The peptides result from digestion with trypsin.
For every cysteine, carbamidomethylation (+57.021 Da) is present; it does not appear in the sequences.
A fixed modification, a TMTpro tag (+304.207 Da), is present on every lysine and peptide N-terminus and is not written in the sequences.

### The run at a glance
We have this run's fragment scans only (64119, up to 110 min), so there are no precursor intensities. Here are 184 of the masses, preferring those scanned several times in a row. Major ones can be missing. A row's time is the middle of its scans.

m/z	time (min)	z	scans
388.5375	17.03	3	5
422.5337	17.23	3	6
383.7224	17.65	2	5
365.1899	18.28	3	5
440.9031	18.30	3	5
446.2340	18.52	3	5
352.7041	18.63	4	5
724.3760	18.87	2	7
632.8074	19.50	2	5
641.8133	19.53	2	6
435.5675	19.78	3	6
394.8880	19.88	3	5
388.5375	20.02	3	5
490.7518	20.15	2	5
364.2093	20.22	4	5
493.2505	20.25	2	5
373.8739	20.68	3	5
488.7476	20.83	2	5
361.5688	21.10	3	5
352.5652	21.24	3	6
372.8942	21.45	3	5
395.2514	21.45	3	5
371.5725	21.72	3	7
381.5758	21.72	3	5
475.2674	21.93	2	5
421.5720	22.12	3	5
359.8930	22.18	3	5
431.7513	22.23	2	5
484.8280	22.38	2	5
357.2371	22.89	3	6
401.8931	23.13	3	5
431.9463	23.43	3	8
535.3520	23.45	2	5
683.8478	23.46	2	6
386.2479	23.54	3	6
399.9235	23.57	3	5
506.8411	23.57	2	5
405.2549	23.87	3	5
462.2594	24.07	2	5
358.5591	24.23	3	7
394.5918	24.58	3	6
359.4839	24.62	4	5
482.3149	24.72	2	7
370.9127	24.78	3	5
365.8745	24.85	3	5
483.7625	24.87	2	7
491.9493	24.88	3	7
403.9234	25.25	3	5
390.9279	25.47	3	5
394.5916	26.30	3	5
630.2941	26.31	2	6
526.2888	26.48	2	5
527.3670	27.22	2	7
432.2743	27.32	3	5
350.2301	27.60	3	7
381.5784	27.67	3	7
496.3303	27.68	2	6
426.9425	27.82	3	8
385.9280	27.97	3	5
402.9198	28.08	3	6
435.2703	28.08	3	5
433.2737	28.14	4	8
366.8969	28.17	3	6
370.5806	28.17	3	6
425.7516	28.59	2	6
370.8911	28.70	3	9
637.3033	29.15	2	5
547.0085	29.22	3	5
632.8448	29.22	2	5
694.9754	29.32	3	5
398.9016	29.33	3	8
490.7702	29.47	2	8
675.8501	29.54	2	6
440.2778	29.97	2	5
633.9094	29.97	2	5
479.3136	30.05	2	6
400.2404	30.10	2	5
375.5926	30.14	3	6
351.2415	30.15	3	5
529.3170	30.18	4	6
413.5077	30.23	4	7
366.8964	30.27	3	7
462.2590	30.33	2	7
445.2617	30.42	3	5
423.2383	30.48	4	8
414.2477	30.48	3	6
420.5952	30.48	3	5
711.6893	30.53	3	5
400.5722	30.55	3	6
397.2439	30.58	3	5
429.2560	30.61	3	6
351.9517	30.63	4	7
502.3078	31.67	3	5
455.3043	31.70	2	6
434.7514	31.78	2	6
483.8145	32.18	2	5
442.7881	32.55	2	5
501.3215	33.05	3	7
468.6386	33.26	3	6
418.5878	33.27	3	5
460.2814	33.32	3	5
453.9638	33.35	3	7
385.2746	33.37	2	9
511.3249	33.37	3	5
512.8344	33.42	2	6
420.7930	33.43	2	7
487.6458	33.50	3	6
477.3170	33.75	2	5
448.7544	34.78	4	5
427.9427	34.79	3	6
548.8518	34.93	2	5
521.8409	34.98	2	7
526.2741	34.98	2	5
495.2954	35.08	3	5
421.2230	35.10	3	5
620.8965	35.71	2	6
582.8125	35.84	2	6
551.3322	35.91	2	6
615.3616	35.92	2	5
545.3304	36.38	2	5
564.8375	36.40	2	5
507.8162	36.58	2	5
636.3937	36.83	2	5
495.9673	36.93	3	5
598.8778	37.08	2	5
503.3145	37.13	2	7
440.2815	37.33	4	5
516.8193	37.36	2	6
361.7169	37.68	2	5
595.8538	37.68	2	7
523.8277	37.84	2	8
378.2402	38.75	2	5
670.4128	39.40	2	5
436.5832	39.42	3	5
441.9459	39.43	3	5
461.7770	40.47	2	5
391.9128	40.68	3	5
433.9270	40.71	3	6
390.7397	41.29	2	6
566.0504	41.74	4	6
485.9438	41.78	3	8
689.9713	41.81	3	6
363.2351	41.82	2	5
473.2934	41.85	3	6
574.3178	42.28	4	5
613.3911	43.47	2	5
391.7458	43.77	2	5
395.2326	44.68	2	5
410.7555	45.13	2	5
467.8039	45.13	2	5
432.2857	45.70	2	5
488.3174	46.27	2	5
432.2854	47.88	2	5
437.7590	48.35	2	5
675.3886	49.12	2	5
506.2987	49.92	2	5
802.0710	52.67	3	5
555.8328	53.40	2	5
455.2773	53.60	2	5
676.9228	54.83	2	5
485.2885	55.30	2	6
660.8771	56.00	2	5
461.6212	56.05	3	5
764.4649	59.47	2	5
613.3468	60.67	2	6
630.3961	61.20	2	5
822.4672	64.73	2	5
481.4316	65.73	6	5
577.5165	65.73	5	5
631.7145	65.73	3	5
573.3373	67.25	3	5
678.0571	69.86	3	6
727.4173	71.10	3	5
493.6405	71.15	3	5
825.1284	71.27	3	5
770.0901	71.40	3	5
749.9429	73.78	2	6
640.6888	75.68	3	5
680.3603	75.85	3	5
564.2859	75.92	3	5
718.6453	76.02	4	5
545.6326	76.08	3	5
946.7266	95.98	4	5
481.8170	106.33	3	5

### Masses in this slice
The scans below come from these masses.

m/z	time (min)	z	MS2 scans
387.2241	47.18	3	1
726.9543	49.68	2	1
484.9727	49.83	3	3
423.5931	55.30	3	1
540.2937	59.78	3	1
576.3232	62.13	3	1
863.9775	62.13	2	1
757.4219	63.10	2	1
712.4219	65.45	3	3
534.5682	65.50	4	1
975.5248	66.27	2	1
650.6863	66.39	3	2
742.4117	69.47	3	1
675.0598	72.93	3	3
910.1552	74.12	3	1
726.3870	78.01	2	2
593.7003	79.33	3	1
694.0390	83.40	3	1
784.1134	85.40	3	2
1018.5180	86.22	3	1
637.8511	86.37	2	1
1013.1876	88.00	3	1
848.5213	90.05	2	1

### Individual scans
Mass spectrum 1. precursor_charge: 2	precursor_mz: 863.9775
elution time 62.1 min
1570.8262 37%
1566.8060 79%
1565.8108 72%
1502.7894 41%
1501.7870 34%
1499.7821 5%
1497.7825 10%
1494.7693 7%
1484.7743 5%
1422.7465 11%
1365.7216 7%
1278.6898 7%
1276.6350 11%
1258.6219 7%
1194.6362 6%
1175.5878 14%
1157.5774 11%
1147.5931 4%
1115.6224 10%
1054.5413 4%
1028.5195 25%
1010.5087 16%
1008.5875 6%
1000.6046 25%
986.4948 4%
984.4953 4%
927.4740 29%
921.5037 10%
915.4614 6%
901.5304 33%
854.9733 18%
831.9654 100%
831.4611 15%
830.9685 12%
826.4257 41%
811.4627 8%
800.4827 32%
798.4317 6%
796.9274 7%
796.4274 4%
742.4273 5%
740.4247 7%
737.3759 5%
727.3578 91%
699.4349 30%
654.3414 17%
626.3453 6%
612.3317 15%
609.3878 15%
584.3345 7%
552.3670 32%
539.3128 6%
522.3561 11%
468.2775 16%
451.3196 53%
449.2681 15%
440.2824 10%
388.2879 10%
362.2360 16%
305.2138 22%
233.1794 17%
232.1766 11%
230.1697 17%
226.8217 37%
Top candidate: GSYDVTTFTK
Confidence: 0.99
Annotated peaks:
  305.2138 whole tag
  362.2360 b1
  449.2681 b2
  451.3196 y1
  552.3670 y2
  584.3345 a3
  612.3317 b3
  699.4349 y3
  727.3578 b4
  798.4317 a5
  800.4827 y4
  826.4257 b5
  854.9733 precursor-H2O^2
  901.5304 y5
  927.4740 b6
  1000.6046 y6
  1010.5087 b7-H2O
  1028.5195 b7
  1115.6224 y7
  1147.5931 a8
  1157.5774 b8-H2O
  1175.5878 b8
  1258.6219 b9-H2O
  1276.6350 b9
  1278.6898 y8
  1365.7216 y9
Likely co-fragmented peptide: YADM[Oxidation]LAMSAK [z=2] - y2 522.3561, b2 539.3128, y3 609.3878, b3 654.3414, y4 740.4247, y5 811.4627

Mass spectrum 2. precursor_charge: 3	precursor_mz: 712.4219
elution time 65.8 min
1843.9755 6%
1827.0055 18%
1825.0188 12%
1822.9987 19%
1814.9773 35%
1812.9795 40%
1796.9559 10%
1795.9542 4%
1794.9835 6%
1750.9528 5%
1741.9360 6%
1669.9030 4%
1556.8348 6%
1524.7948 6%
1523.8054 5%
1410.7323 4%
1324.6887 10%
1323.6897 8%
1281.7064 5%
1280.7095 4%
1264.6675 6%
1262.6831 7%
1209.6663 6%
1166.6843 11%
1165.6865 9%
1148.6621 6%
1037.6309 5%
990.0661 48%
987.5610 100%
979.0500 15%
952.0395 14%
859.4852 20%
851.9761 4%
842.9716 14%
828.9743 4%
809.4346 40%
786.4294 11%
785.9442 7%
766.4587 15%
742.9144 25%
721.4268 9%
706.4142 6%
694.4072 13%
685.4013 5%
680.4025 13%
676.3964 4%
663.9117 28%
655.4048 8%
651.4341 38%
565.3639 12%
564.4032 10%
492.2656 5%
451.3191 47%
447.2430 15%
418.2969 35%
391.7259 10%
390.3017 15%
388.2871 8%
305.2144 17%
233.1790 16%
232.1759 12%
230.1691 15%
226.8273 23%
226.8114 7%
Top candidate: LFEDQKDSIK
Confidence: 0.99
Annotated peaks:
  305.2144 whole tag
  390.3017 a1
  418.2969 b1
  451.3191 y1
  564.4032 y2
  565.3639 b2
  651.4341 y3
  655.4048 y6-NH3^2
  663.9117 y6^2
  676.3964 b3-H2O
  685.4013 b6^2
  694.4072 b3
  706.4142 precursor-H2O^3
  721.4268 y7^2
  742.9144 b7^2
  766.4587 y4
  785.9442 y8^2
  786.4294 b8^2
  809.4346 b4
  842.9716 b9^2
  859.4852 y9^2

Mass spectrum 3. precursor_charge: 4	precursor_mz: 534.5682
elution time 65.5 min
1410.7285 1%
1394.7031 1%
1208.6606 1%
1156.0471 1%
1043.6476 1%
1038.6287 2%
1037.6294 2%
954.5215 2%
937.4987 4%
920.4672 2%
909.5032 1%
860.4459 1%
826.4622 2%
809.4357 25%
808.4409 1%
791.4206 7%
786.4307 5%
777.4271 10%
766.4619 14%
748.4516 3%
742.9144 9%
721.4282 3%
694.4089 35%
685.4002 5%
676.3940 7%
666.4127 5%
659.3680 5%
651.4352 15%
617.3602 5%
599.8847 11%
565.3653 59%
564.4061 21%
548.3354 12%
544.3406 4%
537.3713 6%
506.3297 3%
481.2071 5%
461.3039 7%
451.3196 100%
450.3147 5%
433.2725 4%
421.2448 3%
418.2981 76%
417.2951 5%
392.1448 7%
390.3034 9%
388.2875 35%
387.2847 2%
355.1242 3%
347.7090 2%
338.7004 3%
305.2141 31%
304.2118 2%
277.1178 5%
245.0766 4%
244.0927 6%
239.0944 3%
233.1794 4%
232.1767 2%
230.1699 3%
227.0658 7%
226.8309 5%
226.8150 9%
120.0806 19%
Same neutral mass as scan 2, at another charge and at about the same time. Recurring here: scan 2's b6^2, b7^2, b8^2, y1, y2, y3, y4 and y7^2.
Top candidate: LFEDQKDSIK
Confidence: 0.99
Annotated peaks:
  120.0806 Imm-F
  227.0658 int. ED-H2O
  244.0927 int. DQ
  245.0766 int. ED
  277.1178 int. FE
  305.2141 whole tag
  390.3034 a1
  392.1448 int. FED
  418.2981 b1
  451.3196 y1
  537.3713 a2
  548.3354 int. KD
  564.4061 y2
  565.3653 b2
  599.8847 y5^2
  651.4352 y3
  666.4127 a3
  676.3940 b3-H2O
  685.4002 b6^2
  694.4089 b3
  721.4282 y7^2
  742.9144 b7^2
  748.4516 y4-H2O
  766.4619 y4
  777.4271 b8-H2O^2
  786.4307 b8^2
  791.4206 b4-H2O
  809.4357 b4
  909.5032 a5
  920.4672 b5-NH3
  937.4987 b5

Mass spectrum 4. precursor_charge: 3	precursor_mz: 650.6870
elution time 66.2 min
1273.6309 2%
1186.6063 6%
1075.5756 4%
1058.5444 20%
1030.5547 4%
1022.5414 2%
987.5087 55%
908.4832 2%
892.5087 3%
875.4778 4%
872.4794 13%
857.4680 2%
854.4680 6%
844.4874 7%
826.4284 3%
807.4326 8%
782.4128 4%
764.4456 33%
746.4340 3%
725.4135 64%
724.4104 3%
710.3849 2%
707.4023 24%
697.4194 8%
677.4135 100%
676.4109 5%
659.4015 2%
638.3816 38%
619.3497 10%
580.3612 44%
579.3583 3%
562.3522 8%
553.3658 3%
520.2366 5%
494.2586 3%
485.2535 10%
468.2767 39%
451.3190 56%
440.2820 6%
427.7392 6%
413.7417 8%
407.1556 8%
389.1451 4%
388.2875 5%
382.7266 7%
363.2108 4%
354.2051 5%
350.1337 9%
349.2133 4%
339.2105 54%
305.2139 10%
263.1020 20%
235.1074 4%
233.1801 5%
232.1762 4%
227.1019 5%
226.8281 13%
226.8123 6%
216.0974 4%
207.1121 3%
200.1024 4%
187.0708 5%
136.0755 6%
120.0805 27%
Top candidate: YLGSFDAQSPEK
Confidence: 0.99
Annotated peaks:
  120.0805 Imm-F
  136.0755 Imm-Y
  187.0708 int. DA
  200.1024 int. AQ
  207.1121 int. SF-CO
  216.0974 int. QS
  227.1019 int. PE
  235.1074 int. SF
  263.1020 int. FD
  305.2139 whole tag
  339.2105 y3^2
  350.1337 int. SFD
  382.7266 y4^2
  407.1556 int. GSFD
  440.2820 a1
  451.3190 y1
  468.2767 b1
  553.3658 a2
  562.3522 y2-H2O
  580.3612 y2
  638.3816 b3
  659.4015 y3-H2O
  677.4135 y3
  697.4194 a4
  707.4023 b4-H2O
  725.4135 b4
  746.4340 y4-H2O
  764.4456 y4
  844.4874 a5
  854.4680 b5-H2O
  872.4794 b5
  875.4778 y5-NH3
  892.5087 y5
  987.5087 b6
  1030.5547 a7
  1058.5444 b7
  1186.6063 b8
  1273.6309 b9

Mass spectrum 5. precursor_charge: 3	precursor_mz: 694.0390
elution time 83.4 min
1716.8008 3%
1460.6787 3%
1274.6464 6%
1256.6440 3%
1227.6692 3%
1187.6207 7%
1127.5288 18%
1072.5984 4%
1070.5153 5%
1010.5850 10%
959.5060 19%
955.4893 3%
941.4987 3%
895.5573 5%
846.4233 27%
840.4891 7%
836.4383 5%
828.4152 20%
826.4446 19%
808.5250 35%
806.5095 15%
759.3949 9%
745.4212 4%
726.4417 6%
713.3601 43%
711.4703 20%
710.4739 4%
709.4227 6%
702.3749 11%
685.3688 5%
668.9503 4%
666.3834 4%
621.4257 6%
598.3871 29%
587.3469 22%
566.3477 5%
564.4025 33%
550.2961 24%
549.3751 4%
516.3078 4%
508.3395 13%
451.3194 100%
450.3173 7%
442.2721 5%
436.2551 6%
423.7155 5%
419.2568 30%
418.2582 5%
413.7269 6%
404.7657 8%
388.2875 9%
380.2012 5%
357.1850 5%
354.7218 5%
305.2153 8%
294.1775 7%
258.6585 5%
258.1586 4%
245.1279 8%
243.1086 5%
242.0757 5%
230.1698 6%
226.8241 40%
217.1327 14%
Top candidate: MNYLEDGLNQFK
Confidence: 0.99
Annotated peaks:
  305.2153 whole tag
  436.2551 b1
  451.3194 y1
  550.2961 b2
  598.3871 y2
  685.3688 a3
  709.4227 y3-NH3
  713.3601 b3
  726.4417 y3
  826.4446 b4
  840.4891 y4
  955.4893 b5
  1010.5850 y6
  1070.5153 b6
  1127.5288 b7

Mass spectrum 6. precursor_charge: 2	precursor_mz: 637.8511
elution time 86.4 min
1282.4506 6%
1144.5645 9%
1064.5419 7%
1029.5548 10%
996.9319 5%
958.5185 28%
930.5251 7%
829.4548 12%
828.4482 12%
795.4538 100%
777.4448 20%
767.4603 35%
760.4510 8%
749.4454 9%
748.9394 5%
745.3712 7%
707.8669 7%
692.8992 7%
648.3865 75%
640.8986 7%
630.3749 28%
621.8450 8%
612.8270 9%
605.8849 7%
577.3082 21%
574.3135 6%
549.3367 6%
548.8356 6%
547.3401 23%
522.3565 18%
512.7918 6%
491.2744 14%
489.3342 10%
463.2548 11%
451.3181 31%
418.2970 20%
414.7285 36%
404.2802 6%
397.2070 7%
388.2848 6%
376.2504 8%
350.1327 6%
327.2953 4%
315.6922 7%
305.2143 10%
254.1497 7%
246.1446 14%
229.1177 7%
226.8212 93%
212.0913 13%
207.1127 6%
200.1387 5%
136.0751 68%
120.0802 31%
Top candidate: LETFYANI
Confidence: 0.98
Annotated peaks:
  120.0802 Imm-F
  136.0751 Imm-Y
  229.1177 y2-NH3
  246.1446 y2
  305.2143 whole tag
  418.2970 b1
  547.3401 b2
  630.3749 b3-H2O
  648.3865 b3
  767.4603 a4
  777.4448 b4-H2O
  795.4538 b4
  930.5251 a5
  958.5185 b5
  1029.5548 b6

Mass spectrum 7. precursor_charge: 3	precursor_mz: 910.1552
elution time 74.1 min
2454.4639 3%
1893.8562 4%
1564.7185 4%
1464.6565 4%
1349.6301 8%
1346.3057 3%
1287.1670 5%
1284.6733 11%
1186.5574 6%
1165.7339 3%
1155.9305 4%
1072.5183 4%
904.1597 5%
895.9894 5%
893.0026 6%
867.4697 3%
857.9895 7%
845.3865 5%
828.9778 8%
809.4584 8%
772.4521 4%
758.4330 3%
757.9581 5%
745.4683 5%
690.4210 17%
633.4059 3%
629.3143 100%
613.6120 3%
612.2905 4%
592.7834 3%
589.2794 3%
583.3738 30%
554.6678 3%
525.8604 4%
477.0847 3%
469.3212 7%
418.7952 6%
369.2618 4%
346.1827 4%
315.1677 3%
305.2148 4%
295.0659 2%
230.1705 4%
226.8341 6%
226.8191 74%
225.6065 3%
Top candidate: KVTLDVDYNGAVTDPWGNR
Confidence: 0.99
Annotated peaks:
  305.2148 whole tag
  346.1827 y3
  369.2618 b1^2
  418.7952 b2^2
  469.3212 b3^2
  525.8604 b4^2
  583.3738 b5^2
  612.2905 y5-NH3
  629.3143 y5
  690.4210 b7^2
  828.9778 b9^2
  845.3865 y7
  893.0026 b11^2
  904.1597 precursor-H2O^3
  1072.5183 y10
  1165.7339 b5
  1186.5574 y11
  1349.6301 y12
  1464.6565 y13

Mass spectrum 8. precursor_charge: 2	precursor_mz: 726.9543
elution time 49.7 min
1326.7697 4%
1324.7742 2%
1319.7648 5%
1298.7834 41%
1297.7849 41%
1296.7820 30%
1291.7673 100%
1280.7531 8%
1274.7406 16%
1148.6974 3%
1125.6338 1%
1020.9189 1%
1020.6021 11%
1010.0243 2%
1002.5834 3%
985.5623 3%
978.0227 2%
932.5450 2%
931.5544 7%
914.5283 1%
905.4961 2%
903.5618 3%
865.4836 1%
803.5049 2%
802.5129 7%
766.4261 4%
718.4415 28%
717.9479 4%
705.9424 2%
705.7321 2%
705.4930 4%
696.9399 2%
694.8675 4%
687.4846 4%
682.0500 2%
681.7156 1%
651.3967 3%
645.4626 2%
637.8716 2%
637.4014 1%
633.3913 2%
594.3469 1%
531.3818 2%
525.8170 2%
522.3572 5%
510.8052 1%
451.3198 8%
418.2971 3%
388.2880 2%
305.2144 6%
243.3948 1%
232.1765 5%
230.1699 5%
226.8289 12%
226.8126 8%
Top candidate: LLRDEAK
Confidence: 0.99
Annotated peaks:
  305.2144 whole tag
  418.2971 b1
  451.3198 y1
  522.3572 y2
  531.3818 b2
  633.3913 y3-H2O
  651.3967 y3
  687.4846 b3
  717.9479 precursor-H2O^2
  718.4415 precursor-NH3^2
  766.4261 y4
  802.5129 b4
  903.5618 a5
  905.4961 y5-NH3
  914.5283 b5-NH3
  931.5544 b5
  985.5623 b6-NH3
  1002.5834 b6

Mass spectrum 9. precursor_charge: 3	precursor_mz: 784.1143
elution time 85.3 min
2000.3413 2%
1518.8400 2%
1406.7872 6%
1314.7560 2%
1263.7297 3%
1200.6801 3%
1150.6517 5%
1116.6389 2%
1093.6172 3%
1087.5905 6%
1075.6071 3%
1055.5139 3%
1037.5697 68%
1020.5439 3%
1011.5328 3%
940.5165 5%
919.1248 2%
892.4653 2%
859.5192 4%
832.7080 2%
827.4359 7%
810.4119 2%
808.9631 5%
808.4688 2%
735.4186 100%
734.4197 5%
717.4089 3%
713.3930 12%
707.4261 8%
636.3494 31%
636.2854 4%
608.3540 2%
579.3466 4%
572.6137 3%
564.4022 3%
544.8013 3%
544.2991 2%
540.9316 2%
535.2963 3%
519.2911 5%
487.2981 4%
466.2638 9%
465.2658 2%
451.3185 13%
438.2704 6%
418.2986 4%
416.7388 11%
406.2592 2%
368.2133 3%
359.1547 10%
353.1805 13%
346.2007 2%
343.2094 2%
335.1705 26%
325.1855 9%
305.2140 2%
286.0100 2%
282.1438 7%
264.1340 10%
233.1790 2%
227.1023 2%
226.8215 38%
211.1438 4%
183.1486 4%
Top candidate: TTQ[Deamidated]VPPSALLPLNPEQLAR
Confidence: 0.95
Annotated peaks:
  183.1486 int. LP-CO
  211.1438 int. LP
  227.1023 int. PE
  264.1340 int. PPS-H2O
  282.1438 int. PPS
  305.2140 whole tag
  325.1855 int. PLN
  353.1805 int. PPSA
  406.2592 b1
  438.2704 int. LPLN
  466.2638 int. PPSAL
  487.2981 y4
  519.2911 y9^2
  579.3466 int. PPSALL
  608.3540 a3
  636.3494 b3
  707.4261 a4
  713.3930 y6
  717.4089 b4-H2O
  735.4186 b4
  808.4688 y15^2
  810.4119 y7-NH3
  827.4359 y7
  940.5165 y8
  1020.5439 y9-NH3
  1037.5697 y9
  1087.5905 b8
  1150.6517 y10
  1200.6801 b9
  1263.7297 y11
  1518.8400 y14

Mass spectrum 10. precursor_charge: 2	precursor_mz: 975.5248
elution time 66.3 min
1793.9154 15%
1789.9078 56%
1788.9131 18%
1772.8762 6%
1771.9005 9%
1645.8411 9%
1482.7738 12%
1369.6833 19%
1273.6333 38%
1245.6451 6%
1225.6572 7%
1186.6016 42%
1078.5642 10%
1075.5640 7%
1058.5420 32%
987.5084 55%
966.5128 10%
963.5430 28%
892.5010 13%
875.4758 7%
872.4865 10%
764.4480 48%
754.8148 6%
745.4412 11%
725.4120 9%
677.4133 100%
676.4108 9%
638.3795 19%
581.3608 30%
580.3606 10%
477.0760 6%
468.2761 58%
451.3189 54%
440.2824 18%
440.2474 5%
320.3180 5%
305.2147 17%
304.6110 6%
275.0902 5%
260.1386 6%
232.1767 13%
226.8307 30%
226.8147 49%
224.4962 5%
Same neutral mass as scan 4, in a different charge state and at about the same time. Shared peaks include scan 4's b7, b8, b9, y1, y2, y3, y4 and y5.
Top candidate: YLGSFDAQSPEK
Confidence: 0.99
Annotated peaks:
  305.2147 whole tag
  440.2824 a1
  451.3189 y1
  468.2761 b1
  580.3606 y2
  581.3608 b2
  638.3795 b3
  677.4133 y3
  725.4120 b4
  764.4480 y4
  872.4865 b5
  875.4758 y5-NH3
  892.5010 y5
  963.5430 y6
  966.5128 precursor-H2O^2
  987.5084 b6
  1058.5420 b7
  1078.5642 y7
  1186.6016 b8
  1245.6451 a9
  1273.6333 b9
  1369.6833 y10
  1482.7738 y11

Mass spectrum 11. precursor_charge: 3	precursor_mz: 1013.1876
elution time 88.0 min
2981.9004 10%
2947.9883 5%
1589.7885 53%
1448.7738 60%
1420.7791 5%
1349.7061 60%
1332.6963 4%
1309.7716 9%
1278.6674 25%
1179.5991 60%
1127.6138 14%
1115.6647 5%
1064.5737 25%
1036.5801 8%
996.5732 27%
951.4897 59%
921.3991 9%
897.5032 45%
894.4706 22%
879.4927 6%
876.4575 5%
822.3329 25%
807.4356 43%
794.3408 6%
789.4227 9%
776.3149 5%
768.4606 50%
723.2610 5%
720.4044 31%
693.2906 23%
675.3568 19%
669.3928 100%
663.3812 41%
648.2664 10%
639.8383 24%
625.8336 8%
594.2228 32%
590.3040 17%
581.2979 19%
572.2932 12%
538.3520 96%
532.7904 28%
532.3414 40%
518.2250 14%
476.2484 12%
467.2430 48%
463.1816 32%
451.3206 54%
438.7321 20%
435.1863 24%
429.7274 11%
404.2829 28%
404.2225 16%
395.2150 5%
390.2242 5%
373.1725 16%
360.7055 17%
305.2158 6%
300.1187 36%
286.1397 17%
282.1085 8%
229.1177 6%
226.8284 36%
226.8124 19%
Top candidate: VQMGSSGIDVAVPSDYMVEVMSK
Confidence: 0.99
Annotated peaks:
  229.1177 int. ID
  282.1085 int. PSD-H2O
  286.1397 int. GID
  300.1187 int. PSD
  305.2158 whole tag
  373.1725 int. SGID
  404.2829 b1
  451.3206 y1
  463.1816 int. PSDY
  532.3414 b2
  538.3520 y2
  594.2228 int. PSDYM
  663.3812 b3
  669.3928 y3
  693.2906 int. PSDYMV
  720.4044 b4
  768.4606 y4
  789.4227 b5-H2O
  807.4356 b5
  876.4575 b6-H2O
  879.4927 y5-H2O
  894.4706 b6
  897.5032 y5
  951.4897 b7
  996.5732 y6
  1036.5801 a8
  1064.5737 b8
  1127.6138 y7
  1179.5991 b9
  1278.6674 b10
  1349.7061 b11
  1420.7791 a12
  1448.7738 b12
  1589.7885 y11

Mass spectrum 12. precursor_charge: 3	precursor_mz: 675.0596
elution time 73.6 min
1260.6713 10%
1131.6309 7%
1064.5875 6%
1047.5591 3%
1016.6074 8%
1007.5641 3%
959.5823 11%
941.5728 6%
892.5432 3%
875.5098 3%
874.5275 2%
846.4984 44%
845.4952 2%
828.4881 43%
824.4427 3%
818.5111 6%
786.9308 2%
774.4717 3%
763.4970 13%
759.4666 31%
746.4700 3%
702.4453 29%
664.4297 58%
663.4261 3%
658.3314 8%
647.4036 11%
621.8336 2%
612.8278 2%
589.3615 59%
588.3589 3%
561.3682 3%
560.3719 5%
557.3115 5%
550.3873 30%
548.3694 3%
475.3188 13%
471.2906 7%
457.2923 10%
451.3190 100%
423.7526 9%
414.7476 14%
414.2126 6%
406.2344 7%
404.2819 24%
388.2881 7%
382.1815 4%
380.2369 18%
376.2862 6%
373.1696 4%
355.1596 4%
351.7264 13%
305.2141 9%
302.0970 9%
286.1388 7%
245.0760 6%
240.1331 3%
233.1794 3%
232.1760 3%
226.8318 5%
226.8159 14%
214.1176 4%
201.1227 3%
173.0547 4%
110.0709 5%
Top candidate: VANLGSLGDQ[Deamidated]VNVK
Confidence: 0.99
Annotated peaks:
  173.0547 int. GD
  201.1227 int. SL
  214.1176 int. VN
  245.0760 int. DQ[Deamidated]
  286.1388 int. LGD
  302.0970 int. GDQ[Deamidated]
  305.2141 whole tag
  373.1696 int. SLGD
  376.2862 a1
  404.2819 b1
  451.3190 y1
  475.3188 b2
  550.3873 y2
  561.3682 a3
  589.3615 b3
  647.4036 y3-NH3
  664.4297 y3
  702.4453 b4
  746.4700 y4-NH3
  759.4666 b5
  763.4970 y4
  828.4881 b6-H2O
  846.4984 b6
  875.5098 y5-NH3
  892.5432 y5
  941.5728 b7-H2O
  959.5823 b7
  1007.5641 y6
  1016.6074 b8
  1047.5591 y7-NH3
  1064.5875 y7
  1131.6309 b9
  1260.6713 b10

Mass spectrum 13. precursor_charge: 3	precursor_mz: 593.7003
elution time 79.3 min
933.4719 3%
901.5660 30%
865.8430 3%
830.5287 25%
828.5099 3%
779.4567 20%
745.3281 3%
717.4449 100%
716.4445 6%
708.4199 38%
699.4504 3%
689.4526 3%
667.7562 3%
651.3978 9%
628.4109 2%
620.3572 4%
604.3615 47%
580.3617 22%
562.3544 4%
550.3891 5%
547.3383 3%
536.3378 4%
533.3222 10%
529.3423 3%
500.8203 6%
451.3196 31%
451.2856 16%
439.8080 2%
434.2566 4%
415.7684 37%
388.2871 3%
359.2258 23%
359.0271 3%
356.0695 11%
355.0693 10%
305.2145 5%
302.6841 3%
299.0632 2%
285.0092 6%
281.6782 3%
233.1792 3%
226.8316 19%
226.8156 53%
Top candidate: Q[Deamidated]VAILAVAGAEK
Confidence: 0.99
Annotated peaks:
  281.6782 y2-H2O^2
  305.2145 whole tag
  434.2566 b1
  451.3196 y1
  533.3222 b2
  562.3544 y2-H2O
  580.3617 y2
  604.3615 b3
  651.3978 y3
  689.4526 a4
  708.4199 y4
  717.4449 b4
  779.4567 y5
  830.5287 b5
  901.5660 b6

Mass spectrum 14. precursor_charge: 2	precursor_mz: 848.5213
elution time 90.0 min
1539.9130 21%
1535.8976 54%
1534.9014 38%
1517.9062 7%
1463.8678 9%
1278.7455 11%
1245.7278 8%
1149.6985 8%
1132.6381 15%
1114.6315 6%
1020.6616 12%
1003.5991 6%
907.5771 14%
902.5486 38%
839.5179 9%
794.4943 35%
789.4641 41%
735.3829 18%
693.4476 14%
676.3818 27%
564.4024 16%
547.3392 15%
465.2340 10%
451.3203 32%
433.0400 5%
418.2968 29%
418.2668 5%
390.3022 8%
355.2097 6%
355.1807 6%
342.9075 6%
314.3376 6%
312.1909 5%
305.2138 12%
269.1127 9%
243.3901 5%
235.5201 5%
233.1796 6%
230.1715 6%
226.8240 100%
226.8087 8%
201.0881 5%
Top candidate: IEELITELK
Confidence: 0.99
Annotated peaks:
  305.2138 whole tag
  390.3022 a1
  418.2968 b1
  451.3203 y1
  547.3392 b2
  564.4024 y2
  676.3818 b3
  693.4476 y3
  789.4641 b4
  794.4943 y4
  839.5179 precursor-H2O^2
  902.5486 b5
  907.5771 y5
  1003.5991 b6
  1020.6616 y6
  1114.6315 b7-H2O
  1132.6381 b7
  1149.6985 y7
  1245.7278 b8
  1278.7455 y8

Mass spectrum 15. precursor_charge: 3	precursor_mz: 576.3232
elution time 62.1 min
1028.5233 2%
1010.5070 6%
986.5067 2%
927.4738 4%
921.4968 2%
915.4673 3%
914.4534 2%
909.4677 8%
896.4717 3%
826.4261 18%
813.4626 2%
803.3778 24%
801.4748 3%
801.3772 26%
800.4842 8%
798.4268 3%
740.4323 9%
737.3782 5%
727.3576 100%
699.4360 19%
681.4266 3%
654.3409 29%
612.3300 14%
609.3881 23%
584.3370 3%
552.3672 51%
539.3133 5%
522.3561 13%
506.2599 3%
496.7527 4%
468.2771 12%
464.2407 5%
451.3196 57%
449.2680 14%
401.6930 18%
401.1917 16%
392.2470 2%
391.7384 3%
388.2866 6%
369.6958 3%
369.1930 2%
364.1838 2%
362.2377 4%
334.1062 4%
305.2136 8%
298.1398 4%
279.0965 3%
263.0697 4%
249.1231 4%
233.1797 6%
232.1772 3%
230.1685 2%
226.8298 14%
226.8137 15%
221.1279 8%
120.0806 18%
The same neutral mass as scan 1, in a different charge state and at about the same time. The peaks in common include scan 1's b4, b5, b6, b7, y1, y2, y3 and y4.
Top candidate: GSYDVTTFTK
Confidence: 0.99
Annotated peaks:
  120.0806 Imm-F
  221.1279 int. TF-CO
  249.1231 int. TF
  279.0965 int. YD
  305.2136 whole tag
  362.2377 b1
  391.7384 y4-H2O^2
  449.2680 b2
  451.3196 y1
  552.3672 y2
  584.3370 a3
  612.3300 b3
  681.4266 y3-H2O
  699.4360 y3
  727.3576 b4
  798.4268 a5
  800.4842 y4
  826.4261 b5
  909.4677 b6-H2O
  927.4738 b6
  1010.5070 b7-H2O
  1028.5233 b7
Likely co-fragmented peptide: YADM[Oxidation]LAMSAK [z=3] - y2 522.3561, b2 539.3133, y3 609.3881, b3 654.3409, y4 740.4323, b4 801.3772

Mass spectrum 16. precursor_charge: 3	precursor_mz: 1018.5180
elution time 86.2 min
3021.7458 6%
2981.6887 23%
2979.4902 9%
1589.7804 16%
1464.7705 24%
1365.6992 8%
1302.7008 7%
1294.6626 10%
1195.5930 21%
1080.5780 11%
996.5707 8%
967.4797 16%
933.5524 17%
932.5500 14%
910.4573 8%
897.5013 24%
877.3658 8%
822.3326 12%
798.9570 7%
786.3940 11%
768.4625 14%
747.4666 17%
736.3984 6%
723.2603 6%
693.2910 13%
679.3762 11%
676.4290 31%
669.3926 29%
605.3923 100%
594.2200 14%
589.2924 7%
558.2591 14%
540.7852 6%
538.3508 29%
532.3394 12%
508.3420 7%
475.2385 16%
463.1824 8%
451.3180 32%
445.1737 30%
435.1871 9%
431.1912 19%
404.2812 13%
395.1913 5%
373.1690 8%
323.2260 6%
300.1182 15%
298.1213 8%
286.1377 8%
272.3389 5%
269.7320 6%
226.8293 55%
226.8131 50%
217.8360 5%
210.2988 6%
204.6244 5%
Compared with scan 11, this peptide measures about 15.99 Da heavier. Shared peaks include that scan's b2, y1, y2, y3, y4, y5, y6 and y11. Shifted by that mass: that scan's b3 to 679.3762, b4 to 736.3984, b6 to 910.4573, b7 to 967.4797, b8 to 1080.5780.
Top candidate: VQM[Oxidation]GSSGIDVAVPSDYMVEVMSK
Confidence: 0.99
Annotated peaks:
  286.1377 int. GID
  300.1182 int. PSD
  373.1690 int. SGID
  404.2812 b1
  451.3180 y1
  463.1824 int. PSDY
  532.3394 b2
  538.3508 y2
  594.2200 int. PSDYM
  669.3926 y3
  679.3762 b3
  693.2910 int. PSDYMV
  736.3984 b4
  768.4625 y4
  786.3940 y11-H2O^2
  897.5013 y5
  910.4573 b6
  967.4797 b7
  996.5707 y6
  1080.5780 b8
  1195.5930 b9
  1294.6626 b10
  1365.6992 b11
  1464.7705 b12
  1589.7804 y11

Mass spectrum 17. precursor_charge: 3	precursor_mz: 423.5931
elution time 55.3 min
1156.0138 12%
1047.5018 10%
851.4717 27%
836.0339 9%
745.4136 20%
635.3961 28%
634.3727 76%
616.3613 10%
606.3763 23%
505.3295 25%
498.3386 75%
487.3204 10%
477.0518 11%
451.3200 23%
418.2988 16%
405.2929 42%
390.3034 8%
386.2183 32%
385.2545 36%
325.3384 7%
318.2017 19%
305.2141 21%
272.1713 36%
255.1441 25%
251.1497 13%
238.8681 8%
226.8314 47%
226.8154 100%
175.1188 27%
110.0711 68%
Top candidate: ISEHLLPR
Confidence: 0.99
Annotated peaks:
  110.0711 Imm-H
  175.1188 y1
  251.1497 int. HL
  255.1441 y2-NH3
  272.1713 y2
  305.2141 whole tag
  318.2017 y5^2
  385.2545 y3
  386.2183 b4^2
  390.3034 a1
  418.2988 b1
  487.3204 b2-H2O
  498.3386 y4
  505.3295 b2
  606.3763 a3
  616.3613 b3-H2O
  634.3727 b3
  635.3961 y5
  851.4717 y7

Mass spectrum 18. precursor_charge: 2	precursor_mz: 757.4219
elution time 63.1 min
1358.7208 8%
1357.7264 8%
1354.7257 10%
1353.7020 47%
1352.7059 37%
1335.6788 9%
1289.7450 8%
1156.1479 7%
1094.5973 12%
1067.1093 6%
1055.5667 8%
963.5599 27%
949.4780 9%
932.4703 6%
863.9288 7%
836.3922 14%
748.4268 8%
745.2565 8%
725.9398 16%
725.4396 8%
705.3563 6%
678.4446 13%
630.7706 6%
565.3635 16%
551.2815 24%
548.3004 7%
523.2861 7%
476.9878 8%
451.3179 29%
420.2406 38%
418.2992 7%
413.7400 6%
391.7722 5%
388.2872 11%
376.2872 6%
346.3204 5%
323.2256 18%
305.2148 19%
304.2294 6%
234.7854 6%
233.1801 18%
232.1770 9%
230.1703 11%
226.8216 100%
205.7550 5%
Top candidate: DMPGMLNK
Confidence: 0.99
Annotated peaks:
  305.2148 whole tag
  420.2406 b1
  451.3179 y1
  523.2861 a2
  551.2815 b2
  565.3635 y2
  678.4446 y3
  705.3563 b4
  836.3922 b5
  949.4780 b6
  963.5599 y6
  1094.5973 y7

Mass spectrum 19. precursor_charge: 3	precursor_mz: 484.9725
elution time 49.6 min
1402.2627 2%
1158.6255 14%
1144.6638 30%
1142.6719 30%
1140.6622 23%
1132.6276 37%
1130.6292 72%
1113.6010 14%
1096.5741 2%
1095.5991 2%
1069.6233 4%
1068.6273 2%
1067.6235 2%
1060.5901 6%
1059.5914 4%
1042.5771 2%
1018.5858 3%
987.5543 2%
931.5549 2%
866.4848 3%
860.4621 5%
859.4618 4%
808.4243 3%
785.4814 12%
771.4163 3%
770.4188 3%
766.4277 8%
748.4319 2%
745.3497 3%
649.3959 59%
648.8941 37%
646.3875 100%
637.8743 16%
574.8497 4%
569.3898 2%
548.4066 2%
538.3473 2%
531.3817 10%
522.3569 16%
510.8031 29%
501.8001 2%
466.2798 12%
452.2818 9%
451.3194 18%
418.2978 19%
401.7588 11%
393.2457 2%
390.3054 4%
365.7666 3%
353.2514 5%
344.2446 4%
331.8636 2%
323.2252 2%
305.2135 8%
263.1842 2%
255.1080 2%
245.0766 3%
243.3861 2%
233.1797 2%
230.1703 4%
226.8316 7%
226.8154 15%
The same neutral mass as scan 8, at another charge and at about the same time. Shared peaks include scan 8's b1, b2, b5, y1, y2 and y4.
Top candidate: LLRDEAK
Confidence: 0.99
Annotated peaks:
  305.2135 whole tag
  344.2446 b3^2
  390.3054 a1
  393.2457 b4-NH3^2
  401.7588 b4^2
  418.2978 b1
  451.3194 y1
  466.2798 b5^2
  501.8001 b6^2
  522.3569 y2
  531.3817 b2
  766.4277 y4
  785.4814 b4-NH3
  931.5549 b5
  1018.5858 y6-NH3

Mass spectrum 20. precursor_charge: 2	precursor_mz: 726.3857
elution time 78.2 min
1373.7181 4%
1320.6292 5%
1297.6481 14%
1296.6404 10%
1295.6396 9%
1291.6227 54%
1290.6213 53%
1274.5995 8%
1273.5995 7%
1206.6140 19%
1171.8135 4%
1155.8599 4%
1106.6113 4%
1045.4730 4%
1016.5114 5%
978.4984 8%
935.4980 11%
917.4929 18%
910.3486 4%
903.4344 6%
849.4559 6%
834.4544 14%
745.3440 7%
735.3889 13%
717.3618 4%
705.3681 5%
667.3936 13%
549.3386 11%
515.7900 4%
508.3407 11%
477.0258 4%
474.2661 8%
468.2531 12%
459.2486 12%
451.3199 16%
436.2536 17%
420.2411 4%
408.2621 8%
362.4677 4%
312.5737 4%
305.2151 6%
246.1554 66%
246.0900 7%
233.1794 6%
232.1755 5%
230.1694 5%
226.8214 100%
Top candidate: MLWNELDAR
Confidence: 0.99
Annotated peaks:
  246.1554 y2
  305.2151 whole tag
  408.2621 a1
  436.2536 b1
  474.2661 y4
  549.3386 b2
  849.4559 b4
  903.4344 y7
  978.4984 b5
  1016.5114 y8
  1206.6140 b7

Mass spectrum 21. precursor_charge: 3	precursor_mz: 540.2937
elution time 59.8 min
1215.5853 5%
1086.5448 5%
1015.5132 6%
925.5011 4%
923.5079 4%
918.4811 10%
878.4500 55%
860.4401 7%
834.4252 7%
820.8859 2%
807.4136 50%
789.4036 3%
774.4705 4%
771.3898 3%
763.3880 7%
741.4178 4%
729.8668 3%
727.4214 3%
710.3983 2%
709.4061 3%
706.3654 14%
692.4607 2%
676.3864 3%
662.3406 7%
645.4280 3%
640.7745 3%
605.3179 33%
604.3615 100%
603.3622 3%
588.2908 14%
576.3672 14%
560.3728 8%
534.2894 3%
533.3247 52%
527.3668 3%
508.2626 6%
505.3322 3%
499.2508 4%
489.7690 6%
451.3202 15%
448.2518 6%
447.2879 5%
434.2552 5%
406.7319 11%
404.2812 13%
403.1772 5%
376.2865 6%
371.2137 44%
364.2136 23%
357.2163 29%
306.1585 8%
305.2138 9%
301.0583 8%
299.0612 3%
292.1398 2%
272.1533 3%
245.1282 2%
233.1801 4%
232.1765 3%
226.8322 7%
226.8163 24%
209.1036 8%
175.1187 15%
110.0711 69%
Top candidate: VEAHATTPFWR
Confidence: 0.99
Annotated peaks:
  110.0711 Imm-H
  175.1187 y1
  209.1036 int. AH
  245.1282 int. PF
  305.2138 whole tag
  371.2137 b4^2
  376.2865 a1
  404.2812 b1
  406.7319 b5^2
  448.2518 b6-H2O^2
  499.2508 y8-H2O^2
  505.3322 a2
  508.2626 y3
  533.3247 b2
  534.2894 precursor-H2O^3
  576.3672 a3
  588.2908 y4-NH3
  604.3615 b3
  605.3179 y4
  706.3654 y5
  741.4178 b4
  789.4036 y6-H2O
  807.4136 y6
  860.4401 y7-H2O
  878.4500 y7
  1015.5132 y8
  1086.5448 y9
  1215.5853 y10

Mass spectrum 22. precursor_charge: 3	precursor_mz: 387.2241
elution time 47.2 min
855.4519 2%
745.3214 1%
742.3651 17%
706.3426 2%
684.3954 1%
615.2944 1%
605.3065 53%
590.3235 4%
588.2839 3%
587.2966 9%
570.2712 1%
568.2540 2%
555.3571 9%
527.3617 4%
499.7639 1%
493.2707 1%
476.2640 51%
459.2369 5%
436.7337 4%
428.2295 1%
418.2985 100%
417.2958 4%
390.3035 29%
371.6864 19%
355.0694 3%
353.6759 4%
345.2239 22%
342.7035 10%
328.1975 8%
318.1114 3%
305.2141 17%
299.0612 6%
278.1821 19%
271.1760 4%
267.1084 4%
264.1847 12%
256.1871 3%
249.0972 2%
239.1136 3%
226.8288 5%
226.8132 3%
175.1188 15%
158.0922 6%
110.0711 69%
Top candidate: LHEMGLR
Confidence: 0.99
Annotated peaks:
  110.0711 Imm-H
  158.0922 y1-NH3
  175.1188 y1
  239.1136 int. HE-CO
  249.0972 int. HE-H2O
  267.1084 int. HE
  271.1760 y2-NH3
  278.1821 b2^2
  305.2141 whole tag
  318.1114 int. EMG
  328.1975 y3-NH3
  342.7035 b3^2
  345.2239 y3
  371.6864 y6^2
  390.3035 a1
  418.2985 b1
  436.7337 b5^2
  459.2369 y4-NH3
  476.2640 y4
  493.2707 b6^2
  527.3617 a2
  555.3571 b2
  587.2966 y5-H2O
  588.2839 y5-NH3
  605.3065 y5
  684.3954 b3
  742.3651 y6

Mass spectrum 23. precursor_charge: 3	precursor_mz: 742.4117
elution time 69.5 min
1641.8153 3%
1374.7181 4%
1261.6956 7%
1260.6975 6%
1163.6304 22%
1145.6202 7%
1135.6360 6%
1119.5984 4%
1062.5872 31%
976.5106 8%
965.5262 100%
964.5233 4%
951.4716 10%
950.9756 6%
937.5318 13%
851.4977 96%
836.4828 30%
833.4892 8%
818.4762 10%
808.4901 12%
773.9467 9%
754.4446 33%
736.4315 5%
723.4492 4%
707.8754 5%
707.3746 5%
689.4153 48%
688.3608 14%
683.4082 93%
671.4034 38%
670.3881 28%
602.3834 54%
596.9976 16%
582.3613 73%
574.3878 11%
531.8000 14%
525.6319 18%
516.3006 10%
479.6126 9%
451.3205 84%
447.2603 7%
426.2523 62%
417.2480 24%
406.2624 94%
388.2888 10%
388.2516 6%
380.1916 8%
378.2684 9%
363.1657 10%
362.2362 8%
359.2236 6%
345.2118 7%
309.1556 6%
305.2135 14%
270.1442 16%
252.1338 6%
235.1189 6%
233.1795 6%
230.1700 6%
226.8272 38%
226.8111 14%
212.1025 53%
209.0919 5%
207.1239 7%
Top candidate: TPVSFEPTPNPATMK
Confidence: 0.99
Annotated peaks:
  212.1025 int. PN
  252.1338 int. PAT-H2O
  270.1442 int. PAT
  305.2135 whole tag
  309.1556 int. PNP
  378.2684 a1
  380.1916 int. PNPA
  406.2624 b1
  417.2480 y5-H2O^2
  426.2523 y5^2
  451.3205 y1
  531.8000 y7^2
  574.3878 a3
  582.3613 y2
  602.3834 b3
  671.4034 b4-H2O
  683.4082 y3
  689.4153 b4
  736.4315 y4-H2O
  754.4446 y4
  808.4901 a5
  818.4762 b5-H2O
  833.4892 y5-H2O
  836.4828 b5
  851.4977 y5
  937.5318 a6
  965.5262 b6
  1062.5872 b7
  1135.6360 a8
  1145.6202 b8-H2O
  1163.6304 b8
  1374.7181 b10

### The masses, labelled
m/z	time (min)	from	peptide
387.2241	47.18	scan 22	LHEMGLR
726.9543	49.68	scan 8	LLRDEAK
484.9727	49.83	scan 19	LLRDEAK
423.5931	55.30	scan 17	ISEHLLPR
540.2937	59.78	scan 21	VEAHATTPFWR
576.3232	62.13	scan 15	GSYDVTTFTK
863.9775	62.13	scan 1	GSYDVTTFTK
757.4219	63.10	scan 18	DMPGMLNK
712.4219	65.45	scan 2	LFEDQKDSIK
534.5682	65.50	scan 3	LFEDQKDSIK
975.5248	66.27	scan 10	YLGSFDAQSPEK
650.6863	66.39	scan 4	YLGSFDAQSPEK
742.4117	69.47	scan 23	TPVSFEPTPNPATMK
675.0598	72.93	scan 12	VANLGSLGDQ[Deamidated]VNVK
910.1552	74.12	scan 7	KVTLDVDYNGAVTDPWGNR
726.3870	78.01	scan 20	MLWNELDAR
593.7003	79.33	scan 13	Q[Deamidated]VAILAVAGAEK
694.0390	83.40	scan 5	MNYLEDGLNQFK
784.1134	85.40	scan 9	TTQ[Deamidated]VPPSALLPLNPEQLAR
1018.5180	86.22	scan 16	VQM[Oxidation]GSSGIDVAVPSDYMVEVMSK
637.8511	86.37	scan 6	LETFYANI
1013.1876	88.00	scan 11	VQMGSSGIDVAVPSDYMVEVMSK
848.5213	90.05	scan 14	IEELITELK